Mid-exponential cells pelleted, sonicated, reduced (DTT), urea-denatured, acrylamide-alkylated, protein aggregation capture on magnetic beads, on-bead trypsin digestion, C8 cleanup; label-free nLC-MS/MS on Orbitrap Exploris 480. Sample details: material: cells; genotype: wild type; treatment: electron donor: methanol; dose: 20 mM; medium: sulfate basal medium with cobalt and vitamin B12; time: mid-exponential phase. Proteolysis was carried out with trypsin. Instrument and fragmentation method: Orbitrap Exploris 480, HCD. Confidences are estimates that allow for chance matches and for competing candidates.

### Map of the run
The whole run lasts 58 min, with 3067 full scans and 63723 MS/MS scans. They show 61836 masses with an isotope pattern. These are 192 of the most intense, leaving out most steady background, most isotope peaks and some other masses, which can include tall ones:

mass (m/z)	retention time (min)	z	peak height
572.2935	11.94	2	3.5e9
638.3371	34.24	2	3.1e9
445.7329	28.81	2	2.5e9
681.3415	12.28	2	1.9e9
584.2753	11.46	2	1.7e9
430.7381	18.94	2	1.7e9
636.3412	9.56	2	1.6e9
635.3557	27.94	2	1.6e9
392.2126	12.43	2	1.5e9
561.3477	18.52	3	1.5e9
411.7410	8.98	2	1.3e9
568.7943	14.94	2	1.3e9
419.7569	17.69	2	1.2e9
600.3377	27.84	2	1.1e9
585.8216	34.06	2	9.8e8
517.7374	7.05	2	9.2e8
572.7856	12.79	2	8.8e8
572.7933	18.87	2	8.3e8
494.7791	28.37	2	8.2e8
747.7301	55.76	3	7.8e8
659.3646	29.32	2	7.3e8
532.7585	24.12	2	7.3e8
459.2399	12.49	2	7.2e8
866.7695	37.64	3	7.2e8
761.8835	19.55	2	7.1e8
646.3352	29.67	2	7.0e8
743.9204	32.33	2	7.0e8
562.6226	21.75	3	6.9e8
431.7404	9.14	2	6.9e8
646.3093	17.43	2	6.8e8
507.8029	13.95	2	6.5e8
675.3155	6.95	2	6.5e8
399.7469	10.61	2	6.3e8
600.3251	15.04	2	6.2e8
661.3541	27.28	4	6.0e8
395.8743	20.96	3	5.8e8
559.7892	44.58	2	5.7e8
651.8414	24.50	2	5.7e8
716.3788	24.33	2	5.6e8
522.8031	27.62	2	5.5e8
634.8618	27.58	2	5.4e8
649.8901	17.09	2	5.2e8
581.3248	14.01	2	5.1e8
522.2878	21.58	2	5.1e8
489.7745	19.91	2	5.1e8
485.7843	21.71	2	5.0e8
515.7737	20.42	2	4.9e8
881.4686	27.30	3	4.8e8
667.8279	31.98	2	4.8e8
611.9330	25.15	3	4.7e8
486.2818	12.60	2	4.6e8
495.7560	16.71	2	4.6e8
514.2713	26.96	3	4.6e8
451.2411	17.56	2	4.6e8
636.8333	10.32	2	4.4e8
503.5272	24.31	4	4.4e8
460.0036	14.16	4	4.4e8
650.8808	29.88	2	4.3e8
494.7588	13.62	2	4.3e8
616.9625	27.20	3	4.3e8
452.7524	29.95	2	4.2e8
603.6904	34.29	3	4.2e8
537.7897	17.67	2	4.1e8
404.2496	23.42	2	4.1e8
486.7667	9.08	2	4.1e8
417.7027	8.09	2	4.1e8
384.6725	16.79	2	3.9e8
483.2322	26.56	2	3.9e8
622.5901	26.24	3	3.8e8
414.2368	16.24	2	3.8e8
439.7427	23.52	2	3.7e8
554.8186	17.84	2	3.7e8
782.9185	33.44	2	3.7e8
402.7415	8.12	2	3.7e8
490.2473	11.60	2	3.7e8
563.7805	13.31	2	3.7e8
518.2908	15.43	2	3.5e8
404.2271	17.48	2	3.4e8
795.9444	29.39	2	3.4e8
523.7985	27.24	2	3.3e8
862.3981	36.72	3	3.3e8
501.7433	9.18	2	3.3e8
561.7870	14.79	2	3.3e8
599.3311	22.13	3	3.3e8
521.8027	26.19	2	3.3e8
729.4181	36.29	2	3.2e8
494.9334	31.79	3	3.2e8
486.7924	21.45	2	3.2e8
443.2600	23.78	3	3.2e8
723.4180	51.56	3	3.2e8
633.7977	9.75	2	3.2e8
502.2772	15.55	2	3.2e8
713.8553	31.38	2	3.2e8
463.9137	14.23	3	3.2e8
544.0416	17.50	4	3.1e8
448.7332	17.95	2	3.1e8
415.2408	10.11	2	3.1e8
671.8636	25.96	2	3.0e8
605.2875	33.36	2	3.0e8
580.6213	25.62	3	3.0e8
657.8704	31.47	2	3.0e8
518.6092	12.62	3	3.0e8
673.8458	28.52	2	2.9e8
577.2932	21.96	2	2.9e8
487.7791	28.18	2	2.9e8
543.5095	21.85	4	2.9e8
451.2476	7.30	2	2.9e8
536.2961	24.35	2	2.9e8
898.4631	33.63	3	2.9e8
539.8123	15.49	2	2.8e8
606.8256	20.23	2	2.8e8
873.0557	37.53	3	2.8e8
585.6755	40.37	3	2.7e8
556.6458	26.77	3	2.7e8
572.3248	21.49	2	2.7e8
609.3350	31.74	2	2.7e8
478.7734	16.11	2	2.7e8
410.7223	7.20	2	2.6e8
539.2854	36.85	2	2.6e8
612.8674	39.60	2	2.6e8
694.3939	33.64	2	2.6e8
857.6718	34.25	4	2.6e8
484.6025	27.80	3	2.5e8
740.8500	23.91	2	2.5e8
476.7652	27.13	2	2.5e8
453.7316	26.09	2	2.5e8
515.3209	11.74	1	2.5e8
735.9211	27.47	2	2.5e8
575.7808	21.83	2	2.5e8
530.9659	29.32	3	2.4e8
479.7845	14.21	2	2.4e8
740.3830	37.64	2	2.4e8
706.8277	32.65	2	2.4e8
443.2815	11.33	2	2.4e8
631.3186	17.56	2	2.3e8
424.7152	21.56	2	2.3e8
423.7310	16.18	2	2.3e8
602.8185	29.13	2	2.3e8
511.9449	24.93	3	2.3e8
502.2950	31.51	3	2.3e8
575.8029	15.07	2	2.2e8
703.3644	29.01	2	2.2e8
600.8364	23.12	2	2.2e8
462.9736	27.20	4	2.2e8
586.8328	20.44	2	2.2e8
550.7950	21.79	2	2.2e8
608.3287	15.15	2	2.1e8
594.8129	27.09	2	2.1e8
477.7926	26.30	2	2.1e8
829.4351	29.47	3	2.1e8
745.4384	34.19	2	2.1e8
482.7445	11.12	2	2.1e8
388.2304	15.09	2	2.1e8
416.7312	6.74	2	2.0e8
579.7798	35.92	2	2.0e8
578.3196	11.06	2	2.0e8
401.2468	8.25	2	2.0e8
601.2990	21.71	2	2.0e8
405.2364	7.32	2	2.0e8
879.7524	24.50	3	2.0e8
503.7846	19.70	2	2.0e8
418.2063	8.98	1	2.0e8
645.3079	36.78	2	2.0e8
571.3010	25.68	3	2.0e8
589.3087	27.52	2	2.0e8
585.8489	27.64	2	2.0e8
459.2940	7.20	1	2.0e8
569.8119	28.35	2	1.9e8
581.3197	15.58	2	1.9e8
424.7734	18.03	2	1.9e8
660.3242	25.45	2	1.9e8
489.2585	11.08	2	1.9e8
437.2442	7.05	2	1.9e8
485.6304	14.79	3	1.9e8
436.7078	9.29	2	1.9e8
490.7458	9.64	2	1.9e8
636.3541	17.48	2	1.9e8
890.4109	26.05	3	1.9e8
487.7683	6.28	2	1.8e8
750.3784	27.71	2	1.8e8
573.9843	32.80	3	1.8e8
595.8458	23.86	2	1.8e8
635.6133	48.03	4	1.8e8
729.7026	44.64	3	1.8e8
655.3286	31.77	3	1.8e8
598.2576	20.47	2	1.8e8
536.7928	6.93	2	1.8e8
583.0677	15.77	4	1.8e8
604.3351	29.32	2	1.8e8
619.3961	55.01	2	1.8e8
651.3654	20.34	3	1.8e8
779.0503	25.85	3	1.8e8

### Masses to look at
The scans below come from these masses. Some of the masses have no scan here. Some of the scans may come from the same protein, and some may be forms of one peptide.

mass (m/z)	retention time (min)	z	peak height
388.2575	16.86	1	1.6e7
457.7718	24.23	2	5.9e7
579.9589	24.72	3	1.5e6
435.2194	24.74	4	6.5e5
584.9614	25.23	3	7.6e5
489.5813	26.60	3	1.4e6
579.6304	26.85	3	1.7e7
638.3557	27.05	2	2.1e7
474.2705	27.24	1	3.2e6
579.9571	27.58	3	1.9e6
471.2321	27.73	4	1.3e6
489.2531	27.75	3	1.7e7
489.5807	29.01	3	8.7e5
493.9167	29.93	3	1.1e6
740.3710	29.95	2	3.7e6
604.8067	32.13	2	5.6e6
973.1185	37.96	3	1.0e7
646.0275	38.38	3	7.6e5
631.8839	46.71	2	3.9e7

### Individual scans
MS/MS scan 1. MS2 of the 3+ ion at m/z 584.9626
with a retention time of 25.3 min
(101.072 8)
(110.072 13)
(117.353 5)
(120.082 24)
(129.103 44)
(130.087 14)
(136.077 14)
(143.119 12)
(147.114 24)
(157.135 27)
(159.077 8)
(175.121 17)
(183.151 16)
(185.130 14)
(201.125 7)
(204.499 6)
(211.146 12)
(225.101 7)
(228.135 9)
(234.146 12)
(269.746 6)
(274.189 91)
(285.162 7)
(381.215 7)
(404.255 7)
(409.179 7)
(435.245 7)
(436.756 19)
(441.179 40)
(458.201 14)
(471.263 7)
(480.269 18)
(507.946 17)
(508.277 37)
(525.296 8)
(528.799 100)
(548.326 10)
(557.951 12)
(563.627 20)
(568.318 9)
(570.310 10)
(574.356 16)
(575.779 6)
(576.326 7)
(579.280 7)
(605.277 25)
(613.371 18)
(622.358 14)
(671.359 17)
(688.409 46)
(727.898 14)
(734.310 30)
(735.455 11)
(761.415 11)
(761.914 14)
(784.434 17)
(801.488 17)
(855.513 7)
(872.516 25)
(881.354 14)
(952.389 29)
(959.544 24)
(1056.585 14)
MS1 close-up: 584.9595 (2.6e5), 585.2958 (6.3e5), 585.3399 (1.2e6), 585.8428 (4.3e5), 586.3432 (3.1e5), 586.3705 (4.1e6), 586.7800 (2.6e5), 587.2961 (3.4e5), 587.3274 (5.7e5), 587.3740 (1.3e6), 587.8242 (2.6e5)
Candidates, best first:
1) DRADFEM[+15.9949]ALNGIKEK | 0.99
Source protein: Elongation factor G (C3Y92_19550, A0A4P6HPS9, Solidesulfovibrio carbinolicus)
Explained peaks: 688.409 = y6; 129.103 = y1-H2O; 441.179 = b7²⁺; 734.310 = b6; 952.389 = b8; 605.277 = b5; 872.516 = y8; 120.082 = immonium F; 147.114 = y1; 563.627 = prec-CH4SO³⁺; 436.756 = y8²⁺; 801.488 = y7; 574.356 = y5; 130.087 = y1-NH3; 458.201 = b4; 881.354 = b7; 404.255 = y3; 855.513 = y8-NH3; 579.280 = prec-NH3³⁺
Looks chimeric with: LPSHLLQFSK (2+), giving 211.146 = b2; 234.146 = y2; 381.215 = y3; 548.326 = b5; 622.358 = y5; 1056.585 = y9

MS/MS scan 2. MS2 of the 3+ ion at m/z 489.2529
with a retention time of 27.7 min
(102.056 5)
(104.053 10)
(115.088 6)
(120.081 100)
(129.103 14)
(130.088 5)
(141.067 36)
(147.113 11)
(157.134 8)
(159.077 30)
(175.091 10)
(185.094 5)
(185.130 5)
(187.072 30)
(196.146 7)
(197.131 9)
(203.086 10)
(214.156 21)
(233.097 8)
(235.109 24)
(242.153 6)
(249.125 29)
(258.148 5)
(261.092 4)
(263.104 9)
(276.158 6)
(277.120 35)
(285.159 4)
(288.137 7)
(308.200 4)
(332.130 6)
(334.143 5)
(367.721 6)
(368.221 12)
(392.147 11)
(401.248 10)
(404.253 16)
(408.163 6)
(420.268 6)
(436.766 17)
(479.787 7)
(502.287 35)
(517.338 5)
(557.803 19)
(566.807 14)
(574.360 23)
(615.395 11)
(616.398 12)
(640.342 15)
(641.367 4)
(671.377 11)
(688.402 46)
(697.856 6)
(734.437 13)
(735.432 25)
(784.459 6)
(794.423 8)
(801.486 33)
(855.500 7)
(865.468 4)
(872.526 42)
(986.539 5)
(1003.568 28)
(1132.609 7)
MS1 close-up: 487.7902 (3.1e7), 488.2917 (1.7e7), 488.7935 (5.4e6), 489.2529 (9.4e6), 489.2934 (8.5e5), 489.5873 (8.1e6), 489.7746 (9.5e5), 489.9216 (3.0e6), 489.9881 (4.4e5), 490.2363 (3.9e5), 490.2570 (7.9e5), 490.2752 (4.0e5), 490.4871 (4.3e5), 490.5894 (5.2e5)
Compared with scan 1, this peptide measures about 287.13 Da lighter. Shared peaks include that scan's y1, y3, y5, y6, y7, y8 and y8²⁺.
Candidates, best first:
1) ADFEMALNGIKEK | 0.99
Source protein: Elongation factor G (C3Y92_19550, A0A4P6HPS9, Solidesulfovibrio carbinolicus)
Explained peaks: 120.081 = immonium F; 688.402 = y6; 872.526 = y8; 277.120 = internal FE; 502.287 = y9²⁺; 801.486 = y7; 187.072 = b2; 159.077 = a2; 249.125 = internal FE-CO; 1003.568 = y9; 235.109 = internal DF-CO; 574.360 = y5; 557.803 = y10-H2O²⁺; 436.766 = y8²⁺; 404.253 = y3; 640.342 = y11²⁺; 129.103 = y1-H2O; 566.807 = y10²⁺; 671.377 = y6-NH3; 392.147 = internal DFE; 147.113 = y1; 203.086 = internal MA; 401.248 = y7²⁺; 104.053 = immonium M; 175.091 = internal MA-CO; 263.104 = internal DF; 157.134 = internal AL-CO; 233.097 = internal EM-CO; 855.500 = y8-NH3; 1132.609 = y10; 784.459 = y7-NH3; 408.163 = internal FEM; 276.158 = y2; 697.856 = y12²⁺; 332.130 = internal EMA; 258.148 = y2-H2O; 986.539 = y9-NH3; 102.056 = immonium E; 334.143 = b3; 130.088 = y1-NH3; 185.130 = internal AL; 517.338 = y4; 261.092 = internal EM; 285.159 = internal LNG

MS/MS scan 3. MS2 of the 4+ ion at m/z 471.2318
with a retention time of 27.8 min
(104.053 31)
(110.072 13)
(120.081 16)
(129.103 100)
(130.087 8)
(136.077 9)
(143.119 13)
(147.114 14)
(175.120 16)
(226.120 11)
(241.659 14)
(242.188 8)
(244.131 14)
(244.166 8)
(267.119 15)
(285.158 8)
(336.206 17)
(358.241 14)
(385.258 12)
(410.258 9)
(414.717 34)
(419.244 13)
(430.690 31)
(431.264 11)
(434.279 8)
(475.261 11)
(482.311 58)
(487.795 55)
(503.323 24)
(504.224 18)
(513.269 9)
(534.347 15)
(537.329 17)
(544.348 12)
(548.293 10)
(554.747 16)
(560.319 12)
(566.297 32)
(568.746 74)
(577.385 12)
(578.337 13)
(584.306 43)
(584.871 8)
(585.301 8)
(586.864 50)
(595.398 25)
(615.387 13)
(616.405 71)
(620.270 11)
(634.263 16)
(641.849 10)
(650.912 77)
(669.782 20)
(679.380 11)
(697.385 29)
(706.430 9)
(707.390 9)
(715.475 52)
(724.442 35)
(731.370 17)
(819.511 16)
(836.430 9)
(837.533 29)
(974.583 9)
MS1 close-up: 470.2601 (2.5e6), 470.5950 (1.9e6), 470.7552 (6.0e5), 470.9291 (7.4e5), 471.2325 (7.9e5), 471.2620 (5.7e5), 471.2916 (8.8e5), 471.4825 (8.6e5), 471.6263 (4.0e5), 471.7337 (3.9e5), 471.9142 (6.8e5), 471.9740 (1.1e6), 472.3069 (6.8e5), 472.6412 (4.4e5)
Candidates, best first:
1) MDRDRADFEMALNGIK | 0.90
Source protein: Elongation factor G (C3Y92_19550, A0A4P6HPS9, Solidesulfovibrio carbinolicus)
Explained peaks: 129.103 = y1-H2O; 568.746 = b9²⁺; 104.053 = immonium M; 430.690 = b7²⁺; 669.782 = b11²⁺; 504.224 = b8²⁺; 731.370 = y13-H2O²⁺; 634.263 = b10²⁺; 120.081 = immonium F; 147.114 = y1; 615.387 = y6; 544.348 = y5; 431.264 = y4; 130.087 = y1-NH3; 242.188 = y2-H2O

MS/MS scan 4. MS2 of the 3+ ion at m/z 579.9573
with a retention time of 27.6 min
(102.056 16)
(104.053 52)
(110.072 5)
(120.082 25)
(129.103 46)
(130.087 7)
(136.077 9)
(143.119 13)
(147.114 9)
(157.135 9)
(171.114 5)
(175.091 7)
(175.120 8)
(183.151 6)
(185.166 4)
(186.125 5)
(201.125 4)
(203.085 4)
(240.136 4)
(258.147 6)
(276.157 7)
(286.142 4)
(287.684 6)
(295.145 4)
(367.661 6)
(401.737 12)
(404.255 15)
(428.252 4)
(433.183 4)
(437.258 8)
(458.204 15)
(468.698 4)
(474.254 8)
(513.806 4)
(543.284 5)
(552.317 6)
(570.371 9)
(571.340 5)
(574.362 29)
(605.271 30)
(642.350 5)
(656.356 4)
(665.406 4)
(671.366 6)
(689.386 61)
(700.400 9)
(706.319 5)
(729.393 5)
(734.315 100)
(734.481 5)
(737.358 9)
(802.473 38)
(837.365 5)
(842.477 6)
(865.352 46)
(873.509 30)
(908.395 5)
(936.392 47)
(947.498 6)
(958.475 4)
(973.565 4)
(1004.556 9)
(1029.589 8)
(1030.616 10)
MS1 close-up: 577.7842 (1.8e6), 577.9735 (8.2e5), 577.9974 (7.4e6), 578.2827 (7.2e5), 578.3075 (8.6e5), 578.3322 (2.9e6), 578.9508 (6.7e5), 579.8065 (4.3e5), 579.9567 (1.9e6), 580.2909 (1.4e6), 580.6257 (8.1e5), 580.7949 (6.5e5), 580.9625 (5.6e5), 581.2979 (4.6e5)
Relative to scan 1, the neutral mass is about 15.02 Da lighter. Shared peaks include scan 1's b4, b5, b6, y1, y3 and y5.
Candidates, best first:
1) DRADFEMALN[+0.9840]GIKEK | 0.99
Source protein: Elongation factor G (C3Y92_19550, A0A4P6HPS9, Solidesulfovibrio carbinolicus)
Explained peaks: 734.315 = b6; 689.386 = y6; 104.053 = immonium M; 936.392 = b8; 129.103 = y1-H2O; 865.352 = b7; 802.473 = y7; 873.509 = y8; 605.271 = b5; 574.362 = y5; 120.082 = immonium F; 102.056 = immonium E; 404.255 = y3; 458.204 = b4; 143.119 = internal GI-CO; 401.737 = y7²⁺; 1004.556 = y9; 147.114 = y1; 437.258 = y8²⁺; 276.157 = y2; 175.091 = internal MA-CO; 130.087 = y1-NH3; 258.147 = y2-H2O; 367.661 = b6²⁺; 287.684 = y5²⁺; 908.395 = a8; 837.365 = a7; 706.319 = a6; 171.114 = internal GI; 286.142 = internal LN[+0.9840]G; 433.183 = b7²⁺; 428.252 = y8-H2O²⁺; 203.085 = internal MA; 468.698 = b8²⁺

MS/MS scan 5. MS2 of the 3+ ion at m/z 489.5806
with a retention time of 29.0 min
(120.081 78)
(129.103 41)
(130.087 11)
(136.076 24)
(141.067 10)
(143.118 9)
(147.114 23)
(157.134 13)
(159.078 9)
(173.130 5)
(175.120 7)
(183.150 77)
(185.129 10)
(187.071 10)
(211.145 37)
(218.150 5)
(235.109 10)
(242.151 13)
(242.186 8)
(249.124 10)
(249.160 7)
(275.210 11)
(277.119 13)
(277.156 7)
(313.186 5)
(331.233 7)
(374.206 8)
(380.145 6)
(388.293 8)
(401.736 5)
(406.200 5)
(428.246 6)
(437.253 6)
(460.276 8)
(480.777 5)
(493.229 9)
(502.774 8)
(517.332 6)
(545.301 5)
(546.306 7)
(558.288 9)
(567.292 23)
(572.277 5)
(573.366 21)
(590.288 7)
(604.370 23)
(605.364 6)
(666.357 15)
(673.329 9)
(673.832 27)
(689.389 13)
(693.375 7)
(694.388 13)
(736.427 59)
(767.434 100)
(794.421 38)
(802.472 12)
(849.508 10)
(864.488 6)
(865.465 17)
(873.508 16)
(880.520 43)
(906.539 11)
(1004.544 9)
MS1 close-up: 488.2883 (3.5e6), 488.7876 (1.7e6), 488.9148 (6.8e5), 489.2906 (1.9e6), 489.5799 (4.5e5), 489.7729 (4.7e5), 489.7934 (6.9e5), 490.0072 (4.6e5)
Relative to scan 2, this peptide measures about 0.98 Da heavier. The peaks in common include that scan's b2, y1 and y4. Shifted by that mass, divided by the ion's charge: that scan's y6 to 689.389, y7 to 802.472, y7²⁺ to 401.736, y8 to 873.508, y8²⁺ to 437.253.
Candidates, best first:
1) ADFEMALN[+0.9840]GIKEK | 0.95
Source protein: Elongation factor G (C3Y92_19550, A0A4P6HPS9, Solidesulfovibrio carbinolicus)
Explained peaks: 120.081 = immonium F; 129.103 = y1-H2O; 567.292 = y10²⁺; 147.114 = y1; 873.508 = y8; 689.389 = y6; 802.472 = y7; 130.087 = y1-NH3; 187.071 = b2; 159.078 = a2; 1004.544 = y9; 558.288 = y10-H2O²⁺; 502.774 = y9²⁺; 437.253 = y8²⁺; 428.246 = y8-H2O²⁺; 517.332 = y4; 401.736 = y7²⁺

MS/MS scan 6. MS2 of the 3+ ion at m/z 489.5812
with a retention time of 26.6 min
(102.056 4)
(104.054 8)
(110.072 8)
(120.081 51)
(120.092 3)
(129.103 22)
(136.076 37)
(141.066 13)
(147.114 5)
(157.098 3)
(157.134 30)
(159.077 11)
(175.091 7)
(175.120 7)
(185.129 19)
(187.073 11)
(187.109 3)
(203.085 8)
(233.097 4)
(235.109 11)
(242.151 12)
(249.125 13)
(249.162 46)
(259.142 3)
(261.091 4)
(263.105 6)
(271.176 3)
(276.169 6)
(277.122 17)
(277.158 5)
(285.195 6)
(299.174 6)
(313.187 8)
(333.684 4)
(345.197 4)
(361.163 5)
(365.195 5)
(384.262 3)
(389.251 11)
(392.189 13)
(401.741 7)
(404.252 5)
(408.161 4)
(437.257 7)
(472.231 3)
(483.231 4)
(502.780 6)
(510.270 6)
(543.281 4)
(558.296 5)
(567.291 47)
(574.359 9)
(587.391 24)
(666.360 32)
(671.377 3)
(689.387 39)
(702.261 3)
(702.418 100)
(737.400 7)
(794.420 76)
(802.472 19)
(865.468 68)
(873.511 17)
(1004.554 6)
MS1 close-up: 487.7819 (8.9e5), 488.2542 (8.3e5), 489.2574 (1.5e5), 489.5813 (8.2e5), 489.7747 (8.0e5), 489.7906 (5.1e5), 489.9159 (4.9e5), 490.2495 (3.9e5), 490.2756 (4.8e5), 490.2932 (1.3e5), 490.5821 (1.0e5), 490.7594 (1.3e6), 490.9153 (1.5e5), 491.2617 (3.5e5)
The same precursor as scan 5, but 2 min earlier. The peaks in common include scan 5's y1, y6, y7, y7²⁺, y8, y8²⁺, y9 and y9²⁺.
Candidates, best first:
1) ADFEMALN[+0.9840]GIKEK | 0.99
Source protein: Elongation factor G (C3Y92_19550, A0A4P6HPS9, Solidesulfovibrio carbinolicus)
Explained peaks: 120.081 = immonium F; 689.387 = y6; 129.103 = y1-H2O; 802.472 = y7; 873.511 = y8; 187.073 = b2; 159.077 = a2; 574.359 = y5; 104.054 = immonium M; 401.741 = y7²⁺; 437.257 = y8²⁺; 502.780 = y9²⁺; 1004.554 = y9; 404.252 = y3; 558.296 = y10-H2O²⁺; 147.114 = y1; 345.197 = y6²⁺; 408.161 = internal FEM; 102.056 = immonium E; 671.377 = y6-H2O

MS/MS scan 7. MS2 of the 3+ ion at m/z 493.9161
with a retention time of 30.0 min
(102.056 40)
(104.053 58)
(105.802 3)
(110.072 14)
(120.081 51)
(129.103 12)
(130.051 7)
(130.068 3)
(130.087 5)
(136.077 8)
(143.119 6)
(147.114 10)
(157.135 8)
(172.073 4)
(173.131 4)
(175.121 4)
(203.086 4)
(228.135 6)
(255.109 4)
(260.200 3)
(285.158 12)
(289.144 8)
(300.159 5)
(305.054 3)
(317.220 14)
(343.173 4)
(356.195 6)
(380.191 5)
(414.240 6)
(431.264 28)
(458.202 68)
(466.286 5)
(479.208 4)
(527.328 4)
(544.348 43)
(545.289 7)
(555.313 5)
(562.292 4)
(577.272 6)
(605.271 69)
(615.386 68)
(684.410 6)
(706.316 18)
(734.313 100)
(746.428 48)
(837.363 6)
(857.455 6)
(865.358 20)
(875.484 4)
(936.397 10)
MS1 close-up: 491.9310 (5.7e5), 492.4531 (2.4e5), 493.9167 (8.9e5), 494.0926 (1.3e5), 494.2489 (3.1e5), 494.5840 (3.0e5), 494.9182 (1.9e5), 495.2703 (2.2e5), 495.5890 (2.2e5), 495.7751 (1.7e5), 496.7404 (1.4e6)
Compared with scan 3, this peptide measures about 402.17 Da lighter. The peaks in common include scan 3's y1, y4, y5 and y6.
Candidates, best first:
1) DRADFEMALNGIK | 0.99
Source protein: Elongation factor G (C3Y92_19550, A0A4P6HPS9, Solidesulfovibrio carbinolicus)
Explained peaks: 734.313 = b6; 605.271 = b5; 458.202 = b4; 615.386 = y6; 104.053 = immonium M; 120.081 = immonium F; 746.428 = y7; 544.348 = y5; 102.056 = immonium E; 431.264 = y4; 865.358 = b7; 706.316 = a6; 317.220 = y3; 285.158 = internal LNG; 129.103 = y1-H2O; 147.114 = y1; 936.397 = b8; 356.195 = internal ALNG; 837.363 = a7; 228.135 = internal LN; 857.455 = y8-H2O; 414.240 = y4-NH3; 577.272 = a5; 130.087 = y1-NH3; 172.073 = internal NG; 203.086 = internal MA; 343.173 = b3; 255.109 = b2-NH3; 260.200 = y2

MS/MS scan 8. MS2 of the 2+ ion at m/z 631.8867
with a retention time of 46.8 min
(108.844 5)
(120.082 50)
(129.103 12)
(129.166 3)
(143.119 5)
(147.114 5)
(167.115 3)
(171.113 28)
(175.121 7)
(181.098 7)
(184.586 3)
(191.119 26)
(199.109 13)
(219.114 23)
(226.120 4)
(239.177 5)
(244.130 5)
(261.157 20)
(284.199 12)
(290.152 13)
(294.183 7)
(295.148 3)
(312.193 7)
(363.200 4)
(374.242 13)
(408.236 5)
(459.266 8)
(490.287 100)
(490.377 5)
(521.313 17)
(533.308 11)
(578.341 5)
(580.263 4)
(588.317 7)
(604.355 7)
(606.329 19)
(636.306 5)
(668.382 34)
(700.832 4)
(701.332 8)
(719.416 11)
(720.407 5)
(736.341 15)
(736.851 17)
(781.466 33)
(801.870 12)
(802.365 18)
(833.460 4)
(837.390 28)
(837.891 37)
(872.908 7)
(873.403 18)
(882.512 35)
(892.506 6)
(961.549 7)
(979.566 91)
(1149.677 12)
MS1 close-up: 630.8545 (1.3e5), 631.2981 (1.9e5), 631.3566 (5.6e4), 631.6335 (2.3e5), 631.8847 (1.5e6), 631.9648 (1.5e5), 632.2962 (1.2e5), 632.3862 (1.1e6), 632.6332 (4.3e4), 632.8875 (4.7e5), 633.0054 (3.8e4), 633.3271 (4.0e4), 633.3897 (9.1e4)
Candidates, best first:
1) LGLPTLFFINK | 0.99
Source protein: Elongation factor G (C3Y92_19550, A0A4P6HPS9, Solidesulfovibrio carbinolicus)
Explained peaks: 490.287 = y8²⁺; 979.566 = y8; 120.082 = immonium F; 882.512 = y7; 668.382 = y5; 781.466 = y6; 171.113 = b2; 261.157 = y2; 606.329 = internal PTLFF; 521.313 = y4; 199.109 = internal PT; 374.242 = y3; 129.103 = y1-H2O; 284.199 = b3; 1149.677 = y10; 719.416 = internal PTLFFI; 459.266 = internal PTLF; 961.549 = y8-H2O; 294.183 = internal LPT-H2O; 181.098 = internal PT-H2O; 312.193 = internal LPT; 244.130 = y2-NH3; 143.119 = a2; 147.114 = y1; 295.148 = internal FF

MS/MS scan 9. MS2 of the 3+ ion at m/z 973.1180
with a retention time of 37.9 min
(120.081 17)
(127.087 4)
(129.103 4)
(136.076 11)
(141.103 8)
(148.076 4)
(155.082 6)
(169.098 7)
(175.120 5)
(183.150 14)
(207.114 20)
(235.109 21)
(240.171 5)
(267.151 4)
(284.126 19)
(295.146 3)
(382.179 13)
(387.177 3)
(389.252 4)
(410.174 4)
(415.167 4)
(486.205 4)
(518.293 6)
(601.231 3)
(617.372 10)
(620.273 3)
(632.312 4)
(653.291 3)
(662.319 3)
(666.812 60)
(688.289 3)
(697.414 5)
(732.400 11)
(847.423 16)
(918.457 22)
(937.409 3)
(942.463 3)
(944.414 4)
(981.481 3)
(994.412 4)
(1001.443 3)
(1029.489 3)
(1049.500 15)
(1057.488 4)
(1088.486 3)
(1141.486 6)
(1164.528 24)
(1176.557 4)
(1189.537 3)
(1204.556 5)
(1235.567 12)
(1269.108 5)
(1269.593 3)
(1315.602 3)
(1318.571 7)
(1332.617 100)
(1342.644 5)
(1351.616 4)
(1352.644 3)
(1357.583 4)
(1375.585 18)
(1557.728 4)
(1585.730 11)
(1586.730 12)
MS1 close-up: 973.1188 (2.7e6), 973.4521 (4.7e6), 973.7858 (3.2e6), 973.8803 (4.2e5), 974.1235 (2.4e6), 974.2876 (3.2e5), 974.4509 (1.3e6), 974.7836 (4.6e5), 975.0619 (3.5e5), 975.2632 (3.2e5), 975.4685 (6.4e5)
Candidates, best first:
1) AYFFDDKGGSTEGPIPADMADDVETLR | 0.99
Source protein: Elongation factor G (C3Y92_19550, A0A4P6HPS9, Solidesulfovibrio carbinolicus)
Explained peaks: 1332.617 = y12; 666.812 = y12²⁺; 1164.528 = y10; 918.457 = y8; 235.109 = b2; 207.114 = a2; 284.126 = internal EGP; 1375.585 = b13; 120.081 = immonium F; 847.423 = y7; 1049.500 = y9; 382.179 = b3; 1586.730 = b15 iso1; 1235.567 = y11; 1585.730 = b15; 732.400 = y6; 136.076 = immonium Y; 617.372 = y5; 141.103 = internal PA-CO; 169.098 = internal PA; 1318.571 = b12; 155.082 = internal GP; 518.293 = y4; 175.120 = y1; 1557.728 = a15; 415.167 = internal PADM; 944.414 = b8; 486.205 = internal PADMA; 389.252 = y3; 267.151 = internal FF-CO; 410.174 = internal FFD; 127.087 = internal GP-CO; 1357.583 = b13-H2O; 601.231 = internal PADMAD; 688.289 = b13²⁺; 1315.602 = y12-NH3; 295.146 = internal FF; 1001.443 = b9; 1088.486 = b10; 1189.537 = b11

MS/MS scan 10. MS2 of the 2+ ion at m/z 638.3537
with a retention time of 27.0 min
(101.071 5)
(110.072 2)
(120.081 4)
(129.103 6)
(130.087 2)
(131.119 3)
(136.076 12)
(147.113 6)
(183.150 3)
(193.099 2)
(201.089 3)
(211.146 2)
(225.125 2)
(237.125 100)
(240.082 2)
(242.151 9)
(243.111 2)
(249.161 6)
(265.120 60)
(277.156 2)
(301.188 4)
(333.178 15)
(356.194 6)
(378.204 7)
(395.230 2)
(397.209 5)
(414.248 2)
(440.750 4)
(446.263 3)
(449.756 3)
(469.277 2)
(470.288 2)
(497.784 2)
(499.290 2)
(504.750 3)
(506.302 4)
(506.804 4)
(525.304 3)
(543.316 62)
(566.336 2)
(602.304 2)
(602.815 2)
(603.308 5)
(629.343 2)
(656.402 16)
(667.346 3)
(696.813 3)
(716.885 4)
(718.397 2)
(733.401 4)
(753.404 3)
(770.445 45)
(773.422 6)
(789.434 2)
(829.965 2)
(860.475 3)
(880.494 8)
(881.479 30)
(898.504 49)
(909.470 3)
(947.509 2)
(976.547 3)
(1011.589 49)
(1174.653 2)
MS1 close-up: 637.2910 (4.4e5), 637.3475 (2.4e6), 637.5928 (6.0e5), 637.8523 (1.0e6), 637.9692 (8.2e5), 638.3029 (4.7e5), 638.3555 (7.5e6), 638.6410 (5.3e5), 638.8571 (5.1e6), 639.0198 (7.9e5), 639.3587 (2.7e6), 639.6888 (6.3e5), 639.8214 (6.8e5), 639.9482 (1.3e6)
Candidates, best first:
1) TYIQNLPIGEK | 0.99
Source protein: Elongation factor G (C3Y92_19550, A0A4P6HPS9, Solidesulfovibrio carbinolicus)
Explained peaks: 237.125 = a2; 543.316 = y5; 265.120 = b2; 1011.589 = y9; 898.504 = y8; 770.445 = y7; 881.479 = y8-NH3; 656.402 = y6; 333.178 = y3; 136.076 = immonium Y; 242.151 = internal IQ; 880.494 = y8-H2O; 378.204 = b3; 129.103 = y1-H2O; 356.194 = internal IQN; 249.161 = internal YI-CO; 147.113 = y1; 397.209 = internal PIGE; 101.071 = immonium Q; 440.750 = y8-H2O²⁺; 506.804 = y9²⁺ iso1; 506.302 = y9²⁺; 449.756 = y8²⁺; 525.304 = y5-H2O; 446.263 = y4; 183.150 = internal LP-CO; 277.156 = internal YI; 469.277 = internal IQNL; 130.087 = y1-NH3; 497.784 = y9-NH3²⁺; 243.111 = internal QN; 211.146 = internal LP; 629.343 = prec-H2O²⁺; 1174.653 = y10

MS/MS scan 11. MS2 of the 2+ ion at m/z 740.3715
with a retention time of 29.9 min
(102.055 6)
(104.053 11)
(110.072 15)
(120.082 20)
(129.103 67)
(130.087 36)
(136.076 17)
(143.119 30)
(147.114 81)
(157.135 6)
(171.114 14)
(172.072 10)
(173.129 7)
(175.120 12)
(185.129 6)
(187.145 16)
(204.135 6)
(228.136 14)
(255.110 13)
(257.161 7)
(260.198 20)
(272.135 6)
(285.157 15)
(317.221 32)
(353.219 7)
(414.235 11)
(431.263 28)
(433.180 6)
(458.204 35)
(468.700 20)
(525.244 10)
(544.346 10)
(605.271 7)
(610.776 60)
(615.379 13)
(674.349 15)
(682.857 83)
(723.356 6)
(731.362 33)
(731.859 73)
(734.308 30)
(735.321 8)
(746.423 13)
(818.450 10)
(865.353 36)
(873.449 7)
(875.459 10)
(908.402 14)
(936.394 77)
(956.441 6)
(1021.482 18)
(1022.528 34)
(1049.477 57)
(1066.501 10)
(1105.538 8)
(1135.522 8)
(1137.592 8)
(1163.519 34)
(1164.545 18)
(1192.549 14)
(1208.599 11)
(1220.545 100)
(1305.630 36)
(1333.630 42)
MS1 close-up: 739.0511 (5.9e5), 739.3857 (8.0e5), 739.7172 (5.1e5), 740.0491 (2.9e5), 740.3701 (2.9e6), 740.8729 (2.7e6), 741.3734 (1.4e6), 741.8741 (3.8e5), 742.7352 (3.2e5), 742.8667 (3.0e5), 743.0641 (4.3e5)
The same neutral mass as scan 7, in a different charge state and at about the same time. Shared peaks include that scan's b8, y1, y2, y3, y4, y5, y6 and y7.
Candidates, best first:
1) DRADFEMALNGIK | 0.99
Source protein: Elongation factor G (C3Y92_19550, A0A4P6HPS9, Solidesulfovibrio carbinolicus)
Explained peaks: 1220.545 = b11; 682.857 = y12²⁺; 147.114 = y1; 936.394 = b8; 731.859 = prec-NH3²⁺; 129.103 = y1-H2O; 610.776 = b11²⁺; 1049.477 = b9; 1333.630 = b12; 865.353 = b7; 130.087 = y1-NH3; 1305.630 = a12; 458.204 = b4; 1022.528 = y9; 1163.519 = b10; 731.362 = prec-H2O²⁺; 317.221 = y3; 734.308 = b6; 143.119 = internal GI-CO; 431.263 = y4; 120.082 = immonium F; 260.198 = y2; 468.700 = b8²⁺; 1021.482 = a9; 285.157 = internal LNG; 674.349 = y12-NH3²⁺; 1192.549 = a11; 228.136 = internal LN; 908.402 = a8; 171.114 = internal GI; 746.423 = y7; 255.110 = b2-NH3; 615.379 = y6; 1208.599 = y11; 104.053 = immonium M; 414.235 = y4-NH3; 544.346 = y5; 525.244 = b9²⁺; 172.072 = internal NG; 875.459 = y8; 1135.522 = a10; 605.271 = b5; 157.135 = internal AL-CO; 185.129 = internal AL; 102.055 = immonium E; 433.180 = b7²⁺; 272.135 = b2

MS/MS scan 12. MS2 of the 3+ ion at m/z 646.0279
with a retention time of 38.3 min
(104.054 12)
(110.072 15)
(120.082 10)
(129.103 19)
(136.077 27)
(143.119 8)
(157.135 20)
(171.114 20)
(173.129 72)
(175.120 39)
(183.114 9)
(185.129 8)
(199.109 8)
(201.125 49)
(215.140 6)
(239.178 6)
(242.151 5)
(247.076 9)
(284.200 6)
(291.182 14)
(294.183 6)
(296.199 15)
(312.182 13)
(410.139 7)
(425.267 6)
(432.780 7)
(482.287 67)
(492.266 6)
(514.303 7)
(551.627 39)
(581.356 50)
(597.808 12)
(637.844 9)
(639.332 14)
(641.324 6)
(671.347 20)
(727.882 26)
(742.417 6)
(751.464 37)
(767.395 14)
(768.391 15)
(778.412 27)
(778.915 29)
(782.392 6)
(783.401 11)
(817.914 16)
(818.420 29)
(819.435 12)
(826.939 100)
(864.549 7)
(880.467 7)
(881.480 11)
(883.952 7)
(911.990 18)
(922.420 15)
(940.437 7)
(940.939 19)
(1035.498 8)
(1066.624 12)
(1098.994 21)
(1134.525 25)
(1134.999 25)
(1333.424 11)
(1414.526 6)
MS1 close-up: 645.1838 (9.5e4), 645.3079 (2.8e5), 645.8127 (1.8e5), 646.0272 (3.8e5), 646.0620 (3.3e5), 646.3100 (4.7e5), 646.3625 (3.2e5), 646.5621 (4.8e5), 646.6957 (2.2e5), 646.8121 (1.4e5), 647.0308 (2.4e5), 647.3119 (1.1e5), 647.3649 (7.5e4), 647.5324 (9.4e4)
Against scan 8, this peptide measures about 673.30 Da heavier. The peaks in common include that scan's b2 and b3. Moved by the same mass, divided by the ion's charge: scan 8's y8²⁺ to 826.939 (y13²⁺ here).
Candidates, best first:
1) LGLPTLFFINKMDRDR | 0.99
Source protein: Elongation factor G (C3Y92_19550, A0A4P6HPS9, Solidesulfovibrio carbinolicus)
Explained peaks: 826.939 = y13²⁺; 551.627 = y13³⁺; 175.120 = y1; 778.915 = y12²⁺ iso1; 818.420 = y13-NH3²⁺; 778.412 = y12²⁺; 727.882 = y11²⁺; 671.347 = y10²⁺; 171.114 = b2; 911.990 = y15²⁺; 104.054 = immonium M; 597.808 = y9²⁺; 881.480 = b15²⁺; 120.082 = immonium F; 143.119 = a2; 284.200 = b3
Looks chimeric with: MDYLQFSVMR (2+), giving 247.076 = b2; 410.139 = b3; 492.266 = y4; 639.332 = y5; 767.395 = y6

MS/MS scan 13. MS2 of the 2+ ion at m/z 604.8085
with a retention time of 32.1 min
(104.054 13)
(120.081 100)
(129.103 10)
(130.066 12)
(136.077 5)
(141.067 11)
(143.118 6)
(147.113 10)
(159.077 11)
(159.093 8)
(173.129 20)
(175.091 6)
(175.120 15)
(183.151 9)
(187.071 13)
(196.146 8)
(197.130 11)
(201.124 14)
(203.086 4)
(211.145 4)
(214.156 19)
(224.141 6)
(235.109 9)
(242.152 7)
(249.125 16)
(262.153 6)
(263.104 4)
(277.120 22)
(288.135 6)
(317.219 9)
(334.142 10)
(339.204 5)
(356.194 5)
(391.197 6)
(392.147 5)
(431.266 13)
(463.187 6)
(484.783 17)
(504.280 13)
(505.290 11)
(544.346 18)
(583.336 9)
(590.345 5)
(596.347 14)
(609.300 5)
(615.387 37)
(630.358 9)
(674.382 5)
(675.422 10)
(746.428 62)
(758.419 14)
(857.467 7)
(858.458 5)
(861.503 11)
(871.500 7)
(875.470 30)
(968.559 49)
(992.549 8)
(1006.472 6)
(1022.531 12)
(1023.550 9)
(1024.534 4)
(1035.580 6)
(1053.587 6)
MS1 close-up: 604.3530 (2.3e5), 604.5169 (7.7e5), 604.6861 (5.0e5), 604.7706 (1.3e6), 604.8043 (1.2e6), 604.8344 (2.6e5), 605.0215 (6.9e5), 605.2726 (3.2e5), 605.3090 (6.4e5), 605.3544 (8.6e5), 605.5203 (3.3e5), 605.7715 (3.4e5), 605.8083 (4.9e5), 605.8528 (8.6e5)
Relative to scan 2, this peptide measures about 257.13 Da lighter. The peaks in common include that scan's b2, b3 and y1. Moved by the same mass: scan 2's y5 to 317.219 (y3 here), y6 to 431.266 (y4 here), y7 to 544.346 (y5 here), y8 to 615.387 (y6 here), y9 to 746.428 (y7 here).
Candidates, best first:
1) ADFEMALNGIK | 0.99
Source protein: Elongation factor G (C3Y92_19550, A0A4P6HPS9, Solidesulfovibrio carbinolicus)
Explained peaks: 120.081 = immonium F; 746.428 = y7; 615.387 = y6; 875.470 = y8; 277.120 = internal FE; 544.346 = y5; 249.125 = internal FE-CO; 431.266 = y4; 104.054 = immonium M; 187.071 = b2; 1022.531 = y9; 159.077 = a2; 129.103 = y1-H2O; 334.142 = b3; 147.113 = y1; 317.219 = y3; 235.109 = internal DF-CO; 857.467 = y8-H2O; 463.187 = b4; 175.091 = internal MA-CO; 392.147 = internal DFE; 858.458 = y8-NH3; 356.194 = internal ALNG; 203.086 = internal MA; 263.104 = internal DF
Looks chimeric with: QLPLQELVNR (2+), giving 175.120 = y1; 242.152 = b2; 339.204 = b3; 630.358 = y5; 758.419 = y6; 871.500 = y7; 968.559 = y8

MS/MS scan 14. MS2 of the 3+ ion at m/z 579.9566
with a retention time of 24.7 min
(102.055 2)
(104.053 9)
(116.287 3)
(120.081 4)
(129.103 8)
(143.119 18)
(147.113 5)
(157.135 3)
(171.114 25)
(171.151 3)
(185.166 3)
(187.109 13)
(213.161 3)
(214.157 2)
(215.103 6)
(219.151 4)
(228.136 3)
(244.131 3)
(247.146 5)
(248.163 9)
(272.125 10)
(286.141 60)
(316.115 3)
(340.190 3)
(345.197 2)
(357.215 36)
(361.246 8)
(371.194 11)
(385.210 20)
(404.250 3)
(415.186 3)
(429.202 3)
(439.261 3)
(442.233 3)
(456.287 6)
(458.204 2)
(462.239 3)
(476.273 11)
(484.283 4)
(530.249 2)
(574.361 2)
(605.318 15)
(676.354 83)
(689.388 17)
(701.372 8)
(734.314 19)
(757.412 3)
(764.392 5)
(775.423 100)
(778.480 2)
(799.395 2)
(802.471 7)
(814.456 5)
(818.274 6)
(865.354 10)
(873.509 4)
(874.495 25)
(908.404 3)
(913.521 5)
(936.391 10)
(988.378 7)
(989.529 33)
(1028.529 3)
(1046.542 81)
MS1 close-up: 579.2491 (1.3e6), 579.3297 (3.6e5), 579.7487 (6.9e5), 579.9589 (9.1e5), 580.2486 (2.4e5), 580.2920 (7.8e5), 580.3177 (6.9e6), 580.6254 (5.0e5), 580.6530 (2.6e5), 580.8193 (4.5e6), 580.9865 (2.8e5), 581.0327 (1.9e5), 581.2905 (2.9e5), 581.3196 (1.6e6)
Same precursor as scan 4, but 3 min earlier. The peaks in common include scan 4's b7, b8, y1, y3, y5, y6, y7 and y8.
Candidates, best first:
1) DRADFEMALN[+0.9840]GIKEK | 0.90
Source protein: Elongation factor G (C3Y92_19550, A0A4P6HPS9, Solidesulfovibrio carbinolicus)
Explained peaks: 734.314 = b6; 689.388 = y6; 936.391 = b8; 865.354 = b7; 104.053 = immonium M; 129.103 = y1-H2O; 802.471 = y7; 147.113 = y1; 873.509 = y8; 120.081 = immonium F; 908.404 = a8; 404.250 = y3; 345.197 = y6²⁺; 102.055 = immonium E; 574.361 = y5; 458.204 = b4

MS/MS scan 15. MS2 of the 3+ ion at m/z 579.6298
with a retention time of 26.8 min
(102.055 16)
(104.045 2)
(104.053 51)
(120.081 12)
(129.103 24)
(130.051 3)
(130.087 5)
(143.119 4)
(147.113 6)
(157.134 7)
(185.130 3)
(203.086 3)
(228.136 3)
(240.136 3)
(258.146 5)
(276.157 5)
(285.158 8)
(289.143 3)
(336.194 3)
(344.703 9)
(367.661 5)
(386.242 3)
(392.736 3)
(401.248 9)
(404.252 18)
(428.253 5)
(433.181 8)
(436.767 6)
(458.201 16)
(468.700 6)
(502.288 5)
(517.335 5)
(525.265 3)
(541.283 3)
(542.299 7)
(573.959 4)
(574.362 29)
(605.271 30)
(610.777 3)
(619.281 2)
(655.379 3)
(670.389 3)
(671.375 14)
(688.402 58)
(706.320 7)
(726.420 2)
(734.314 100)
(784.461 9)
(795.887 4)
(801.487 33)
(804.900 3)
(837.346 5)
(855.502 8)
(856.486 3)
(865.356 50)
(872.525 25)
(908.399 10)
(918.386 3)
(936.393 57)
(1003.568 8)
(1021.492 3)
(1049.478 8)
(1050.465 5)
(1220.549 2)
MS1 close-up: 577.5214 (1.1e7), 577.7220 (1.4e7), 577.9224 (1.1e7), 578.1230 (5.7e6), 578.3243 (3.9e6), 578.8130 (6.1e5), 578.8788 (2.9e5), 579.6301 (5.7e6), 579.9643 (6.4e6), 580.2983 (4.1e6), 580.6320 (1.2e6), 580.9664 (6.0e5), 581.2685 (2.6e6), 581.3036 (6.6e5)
Against scan 14, the neutral mass is about 0.98 Da lighter. Shared peaks include that scan's b4, b6, b7, b8, y1, y3 and y5. Shifted by that mass, divided by the ion's charge: scan 14's y6 to 688.402, y6²⁺ to 344.703, y7 to 801.487, y8 to 872.525.
Candidates, best first:
1) DRADFEMALNGIKEK | 0.99
Source protein: Elongation factor G (C3Y92_19550, A0A4P6HPS9, Solidesulfovibrio carbinolicus)
Explained peaks: 734.314 = b6; 688.402 = y6; 936.393 = b8; 104.053 = immonium M; 865.356 = b7; 801.487 = y7; 605.271 = b5; 574.362 = y5; 872.525 = y8; 129.103 = y1-H2O; 404.252 = y3; 102.055 = immonium E; 458.201 = b4; 671.375 = y6-NH3; 120.081 = immonium F; 908.399 = a8; 401.248 = y7²⁺; 784.461 = y7-NH3; 344.703 = y6²⁺; 855.502 = y8-NH3; 1049.478 = b9; 285.158 = internal LNG; 433.181 = b7²⁺; 1003.568 = y9; 157.134 = internal AL-CO; 706.320 = a6; 436.767 = y8²⁺; 147.113 = y1; 468.700 = b8²⁺; 276.157 = y2; 517.335 = y4; 428.253 = y8-NH3²⁺; 367.661 = b6²⁺; 502.288 = y9²⁺; 258.146 = y2-H2O; 130.087 = y1-NH3; 573.959 = prec-NH3³⁺; 795.887 = b14²⁺; 392.736 = y7-NH3²⁺; 670.389 = y6-H2O; 918.386 = b8-H2O; 228.136 = internal LN; 203.086 = internal MA; 336.194 = y6-NH3²⁺; 541.283 = y14³⁺; 386.242 = y3-H2O; 185.130 = internal AL; 610.777 = b11²⁺; 1220.549 = b11

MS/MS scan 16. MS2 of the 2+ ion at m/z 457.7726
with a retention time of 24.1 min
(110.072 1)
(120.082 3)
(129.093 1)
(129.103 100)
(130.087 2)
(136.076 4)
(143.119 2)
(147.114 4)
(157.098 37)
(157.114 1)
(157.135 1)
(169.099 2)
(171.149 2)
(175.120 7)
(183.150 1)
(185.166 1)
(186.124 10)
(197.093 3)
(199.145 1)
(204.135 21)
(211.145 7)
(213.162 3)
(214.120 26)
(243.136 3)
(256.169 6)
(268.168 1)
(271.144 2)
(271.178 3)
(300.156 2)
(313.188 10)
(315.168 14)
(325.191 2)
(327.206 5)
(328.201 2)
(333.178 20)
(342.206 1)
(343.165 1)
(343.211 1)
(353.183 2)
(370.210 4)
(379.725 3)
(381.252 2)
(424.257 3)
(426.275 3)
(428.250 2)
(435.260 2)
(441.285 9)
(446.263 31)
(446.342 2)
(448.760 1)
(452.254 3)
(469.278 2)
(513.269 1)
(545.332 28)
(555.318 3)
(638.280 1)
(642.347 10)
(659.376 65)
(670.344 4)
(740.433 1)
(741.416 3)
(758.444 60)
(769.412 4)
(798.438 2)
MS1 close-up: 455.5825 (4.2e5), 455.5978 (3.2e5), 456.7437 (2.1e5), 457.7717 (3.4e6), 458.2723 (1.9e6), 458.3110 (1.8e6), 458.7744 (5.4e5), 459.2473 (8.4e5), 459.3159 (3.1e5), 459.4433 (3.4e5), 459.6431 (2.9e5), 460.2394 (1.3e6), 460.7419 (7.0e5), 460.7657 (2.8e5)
Candidates, best first:
1) GVVNVLEGK | 0.99
Source protein: Elongation factor G (C3Y92_19550, A0A4P6HPS9, Solidesulfovibrio carbinolicus)
Explained peaks: 129.103 = a2; 659.376 = y6; 758.444 = y7; 157.098 = b2; 446.263 = y4; 545.332 = y5; 214.120 = internal VN; 204.135 = y2; 333.178 = y3; 315.168 = y3-H2O; 313.188 = internal VVN; 186.124 = y2-H2O; 642.347 = y6-NH3; 441.285 = a5; 256.169 = b3; 327.206 = internal NVL; 370.210 = b4; 147.114 = y1; 741.416 = y7-NH3; 213.162 = internal VL; 379.725 = y7²⁺; 452.254 = b5-NH3; 243.136 = internal LE; 426.275 = internal VNVL; 171.149 = internal VV-CO; 353.183 = b4-NH3; 469.278 = b5; 130.087 = y1-NH3; 428.250 = y4-H2O; 300.156 = internal LEG; 740.433 = y7-H2O; 199.145 = internal VV; 185.166 = internal VL-CO; 342.206 = internal VLE

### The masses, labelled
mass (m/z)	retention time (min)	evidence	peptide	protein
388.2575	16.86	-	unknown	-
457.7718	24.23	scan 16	GVVNVLEGK	Elongation factor G (A0A4P6HPS9)
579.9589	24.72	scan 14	DRADFEMALN[+0.9840]GIKEK	Elongation factor G (A0A4P6HPS9)
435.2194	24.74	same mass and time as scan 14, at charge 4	DRADFEMALN[+0.9840]GIKEK	Elongation factor G (A0A4P6HPS9)
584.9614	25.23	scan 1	DRADFEM[+15.9949]ALNGIKEK	Elongation factor G (A0A4P6HPS9)
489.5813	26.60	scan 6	ADFEMALN[+0.9840]GIKEK	Elongation factor G (A0A4P6HPS9)
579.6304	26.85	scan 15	DRADFEMALNGIKEK	Elongation factor G (A0A4P6HPS9)
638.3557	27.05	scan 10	TYIQNLPIGEK	Elongation factor G (A0A4P6HPS9)
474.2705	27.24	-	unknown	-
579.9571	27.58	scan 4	DRADFEMALN[+0.9840]GIKEK	Elongation factor G (A0A4P6HPS9)
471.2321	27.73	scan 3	MDRDRADFEMALNGIK	Elongation factor G (A0A4P6HPS9)
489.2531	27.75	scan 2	ADFEMALNGIKEK	Elongation factor G (A0A4P6HPS9)
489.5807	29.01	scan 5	ADFEMALN[+0.9840]GIKEK	Elongation factor G (A0A4P6HPS9)
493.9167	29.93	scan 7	DRADFEMALNGIK	Elongation factor G (A0A4P6HPS9)
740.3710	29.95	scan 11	DRADFEMALNGIK	Elongation factor G (A0A4P6HPS9)
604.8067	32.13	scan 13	ADFEMALNGIK	Elongation factor G (A0A4P6HPS9)
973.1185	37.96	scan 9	AYFFDDKGGSTEGPIPADMADDVETLR	Elongation factor G (A0A4P6HPS9)
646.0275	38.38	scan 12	LGLPTLFFINKMDRDR	Elongation factor G (A0A4P6HPS9)
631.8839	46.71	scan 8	LGLPTLFFINK	Elongation factor G (A0A4P6HPS9)

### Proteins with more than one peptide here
- Scans 1, 2, 3, 4, 5, 6, 7, 8, 9, 10, 11, 12, 13, 14, 15 and 16: 10 peptides of Elongation factor G (C3Y92_19550, A0A4P6HPS9, Solidesulfovibrio carbinolicus). These scans cover residues 124-152, 157-167 and 172-207 of its 689 residues.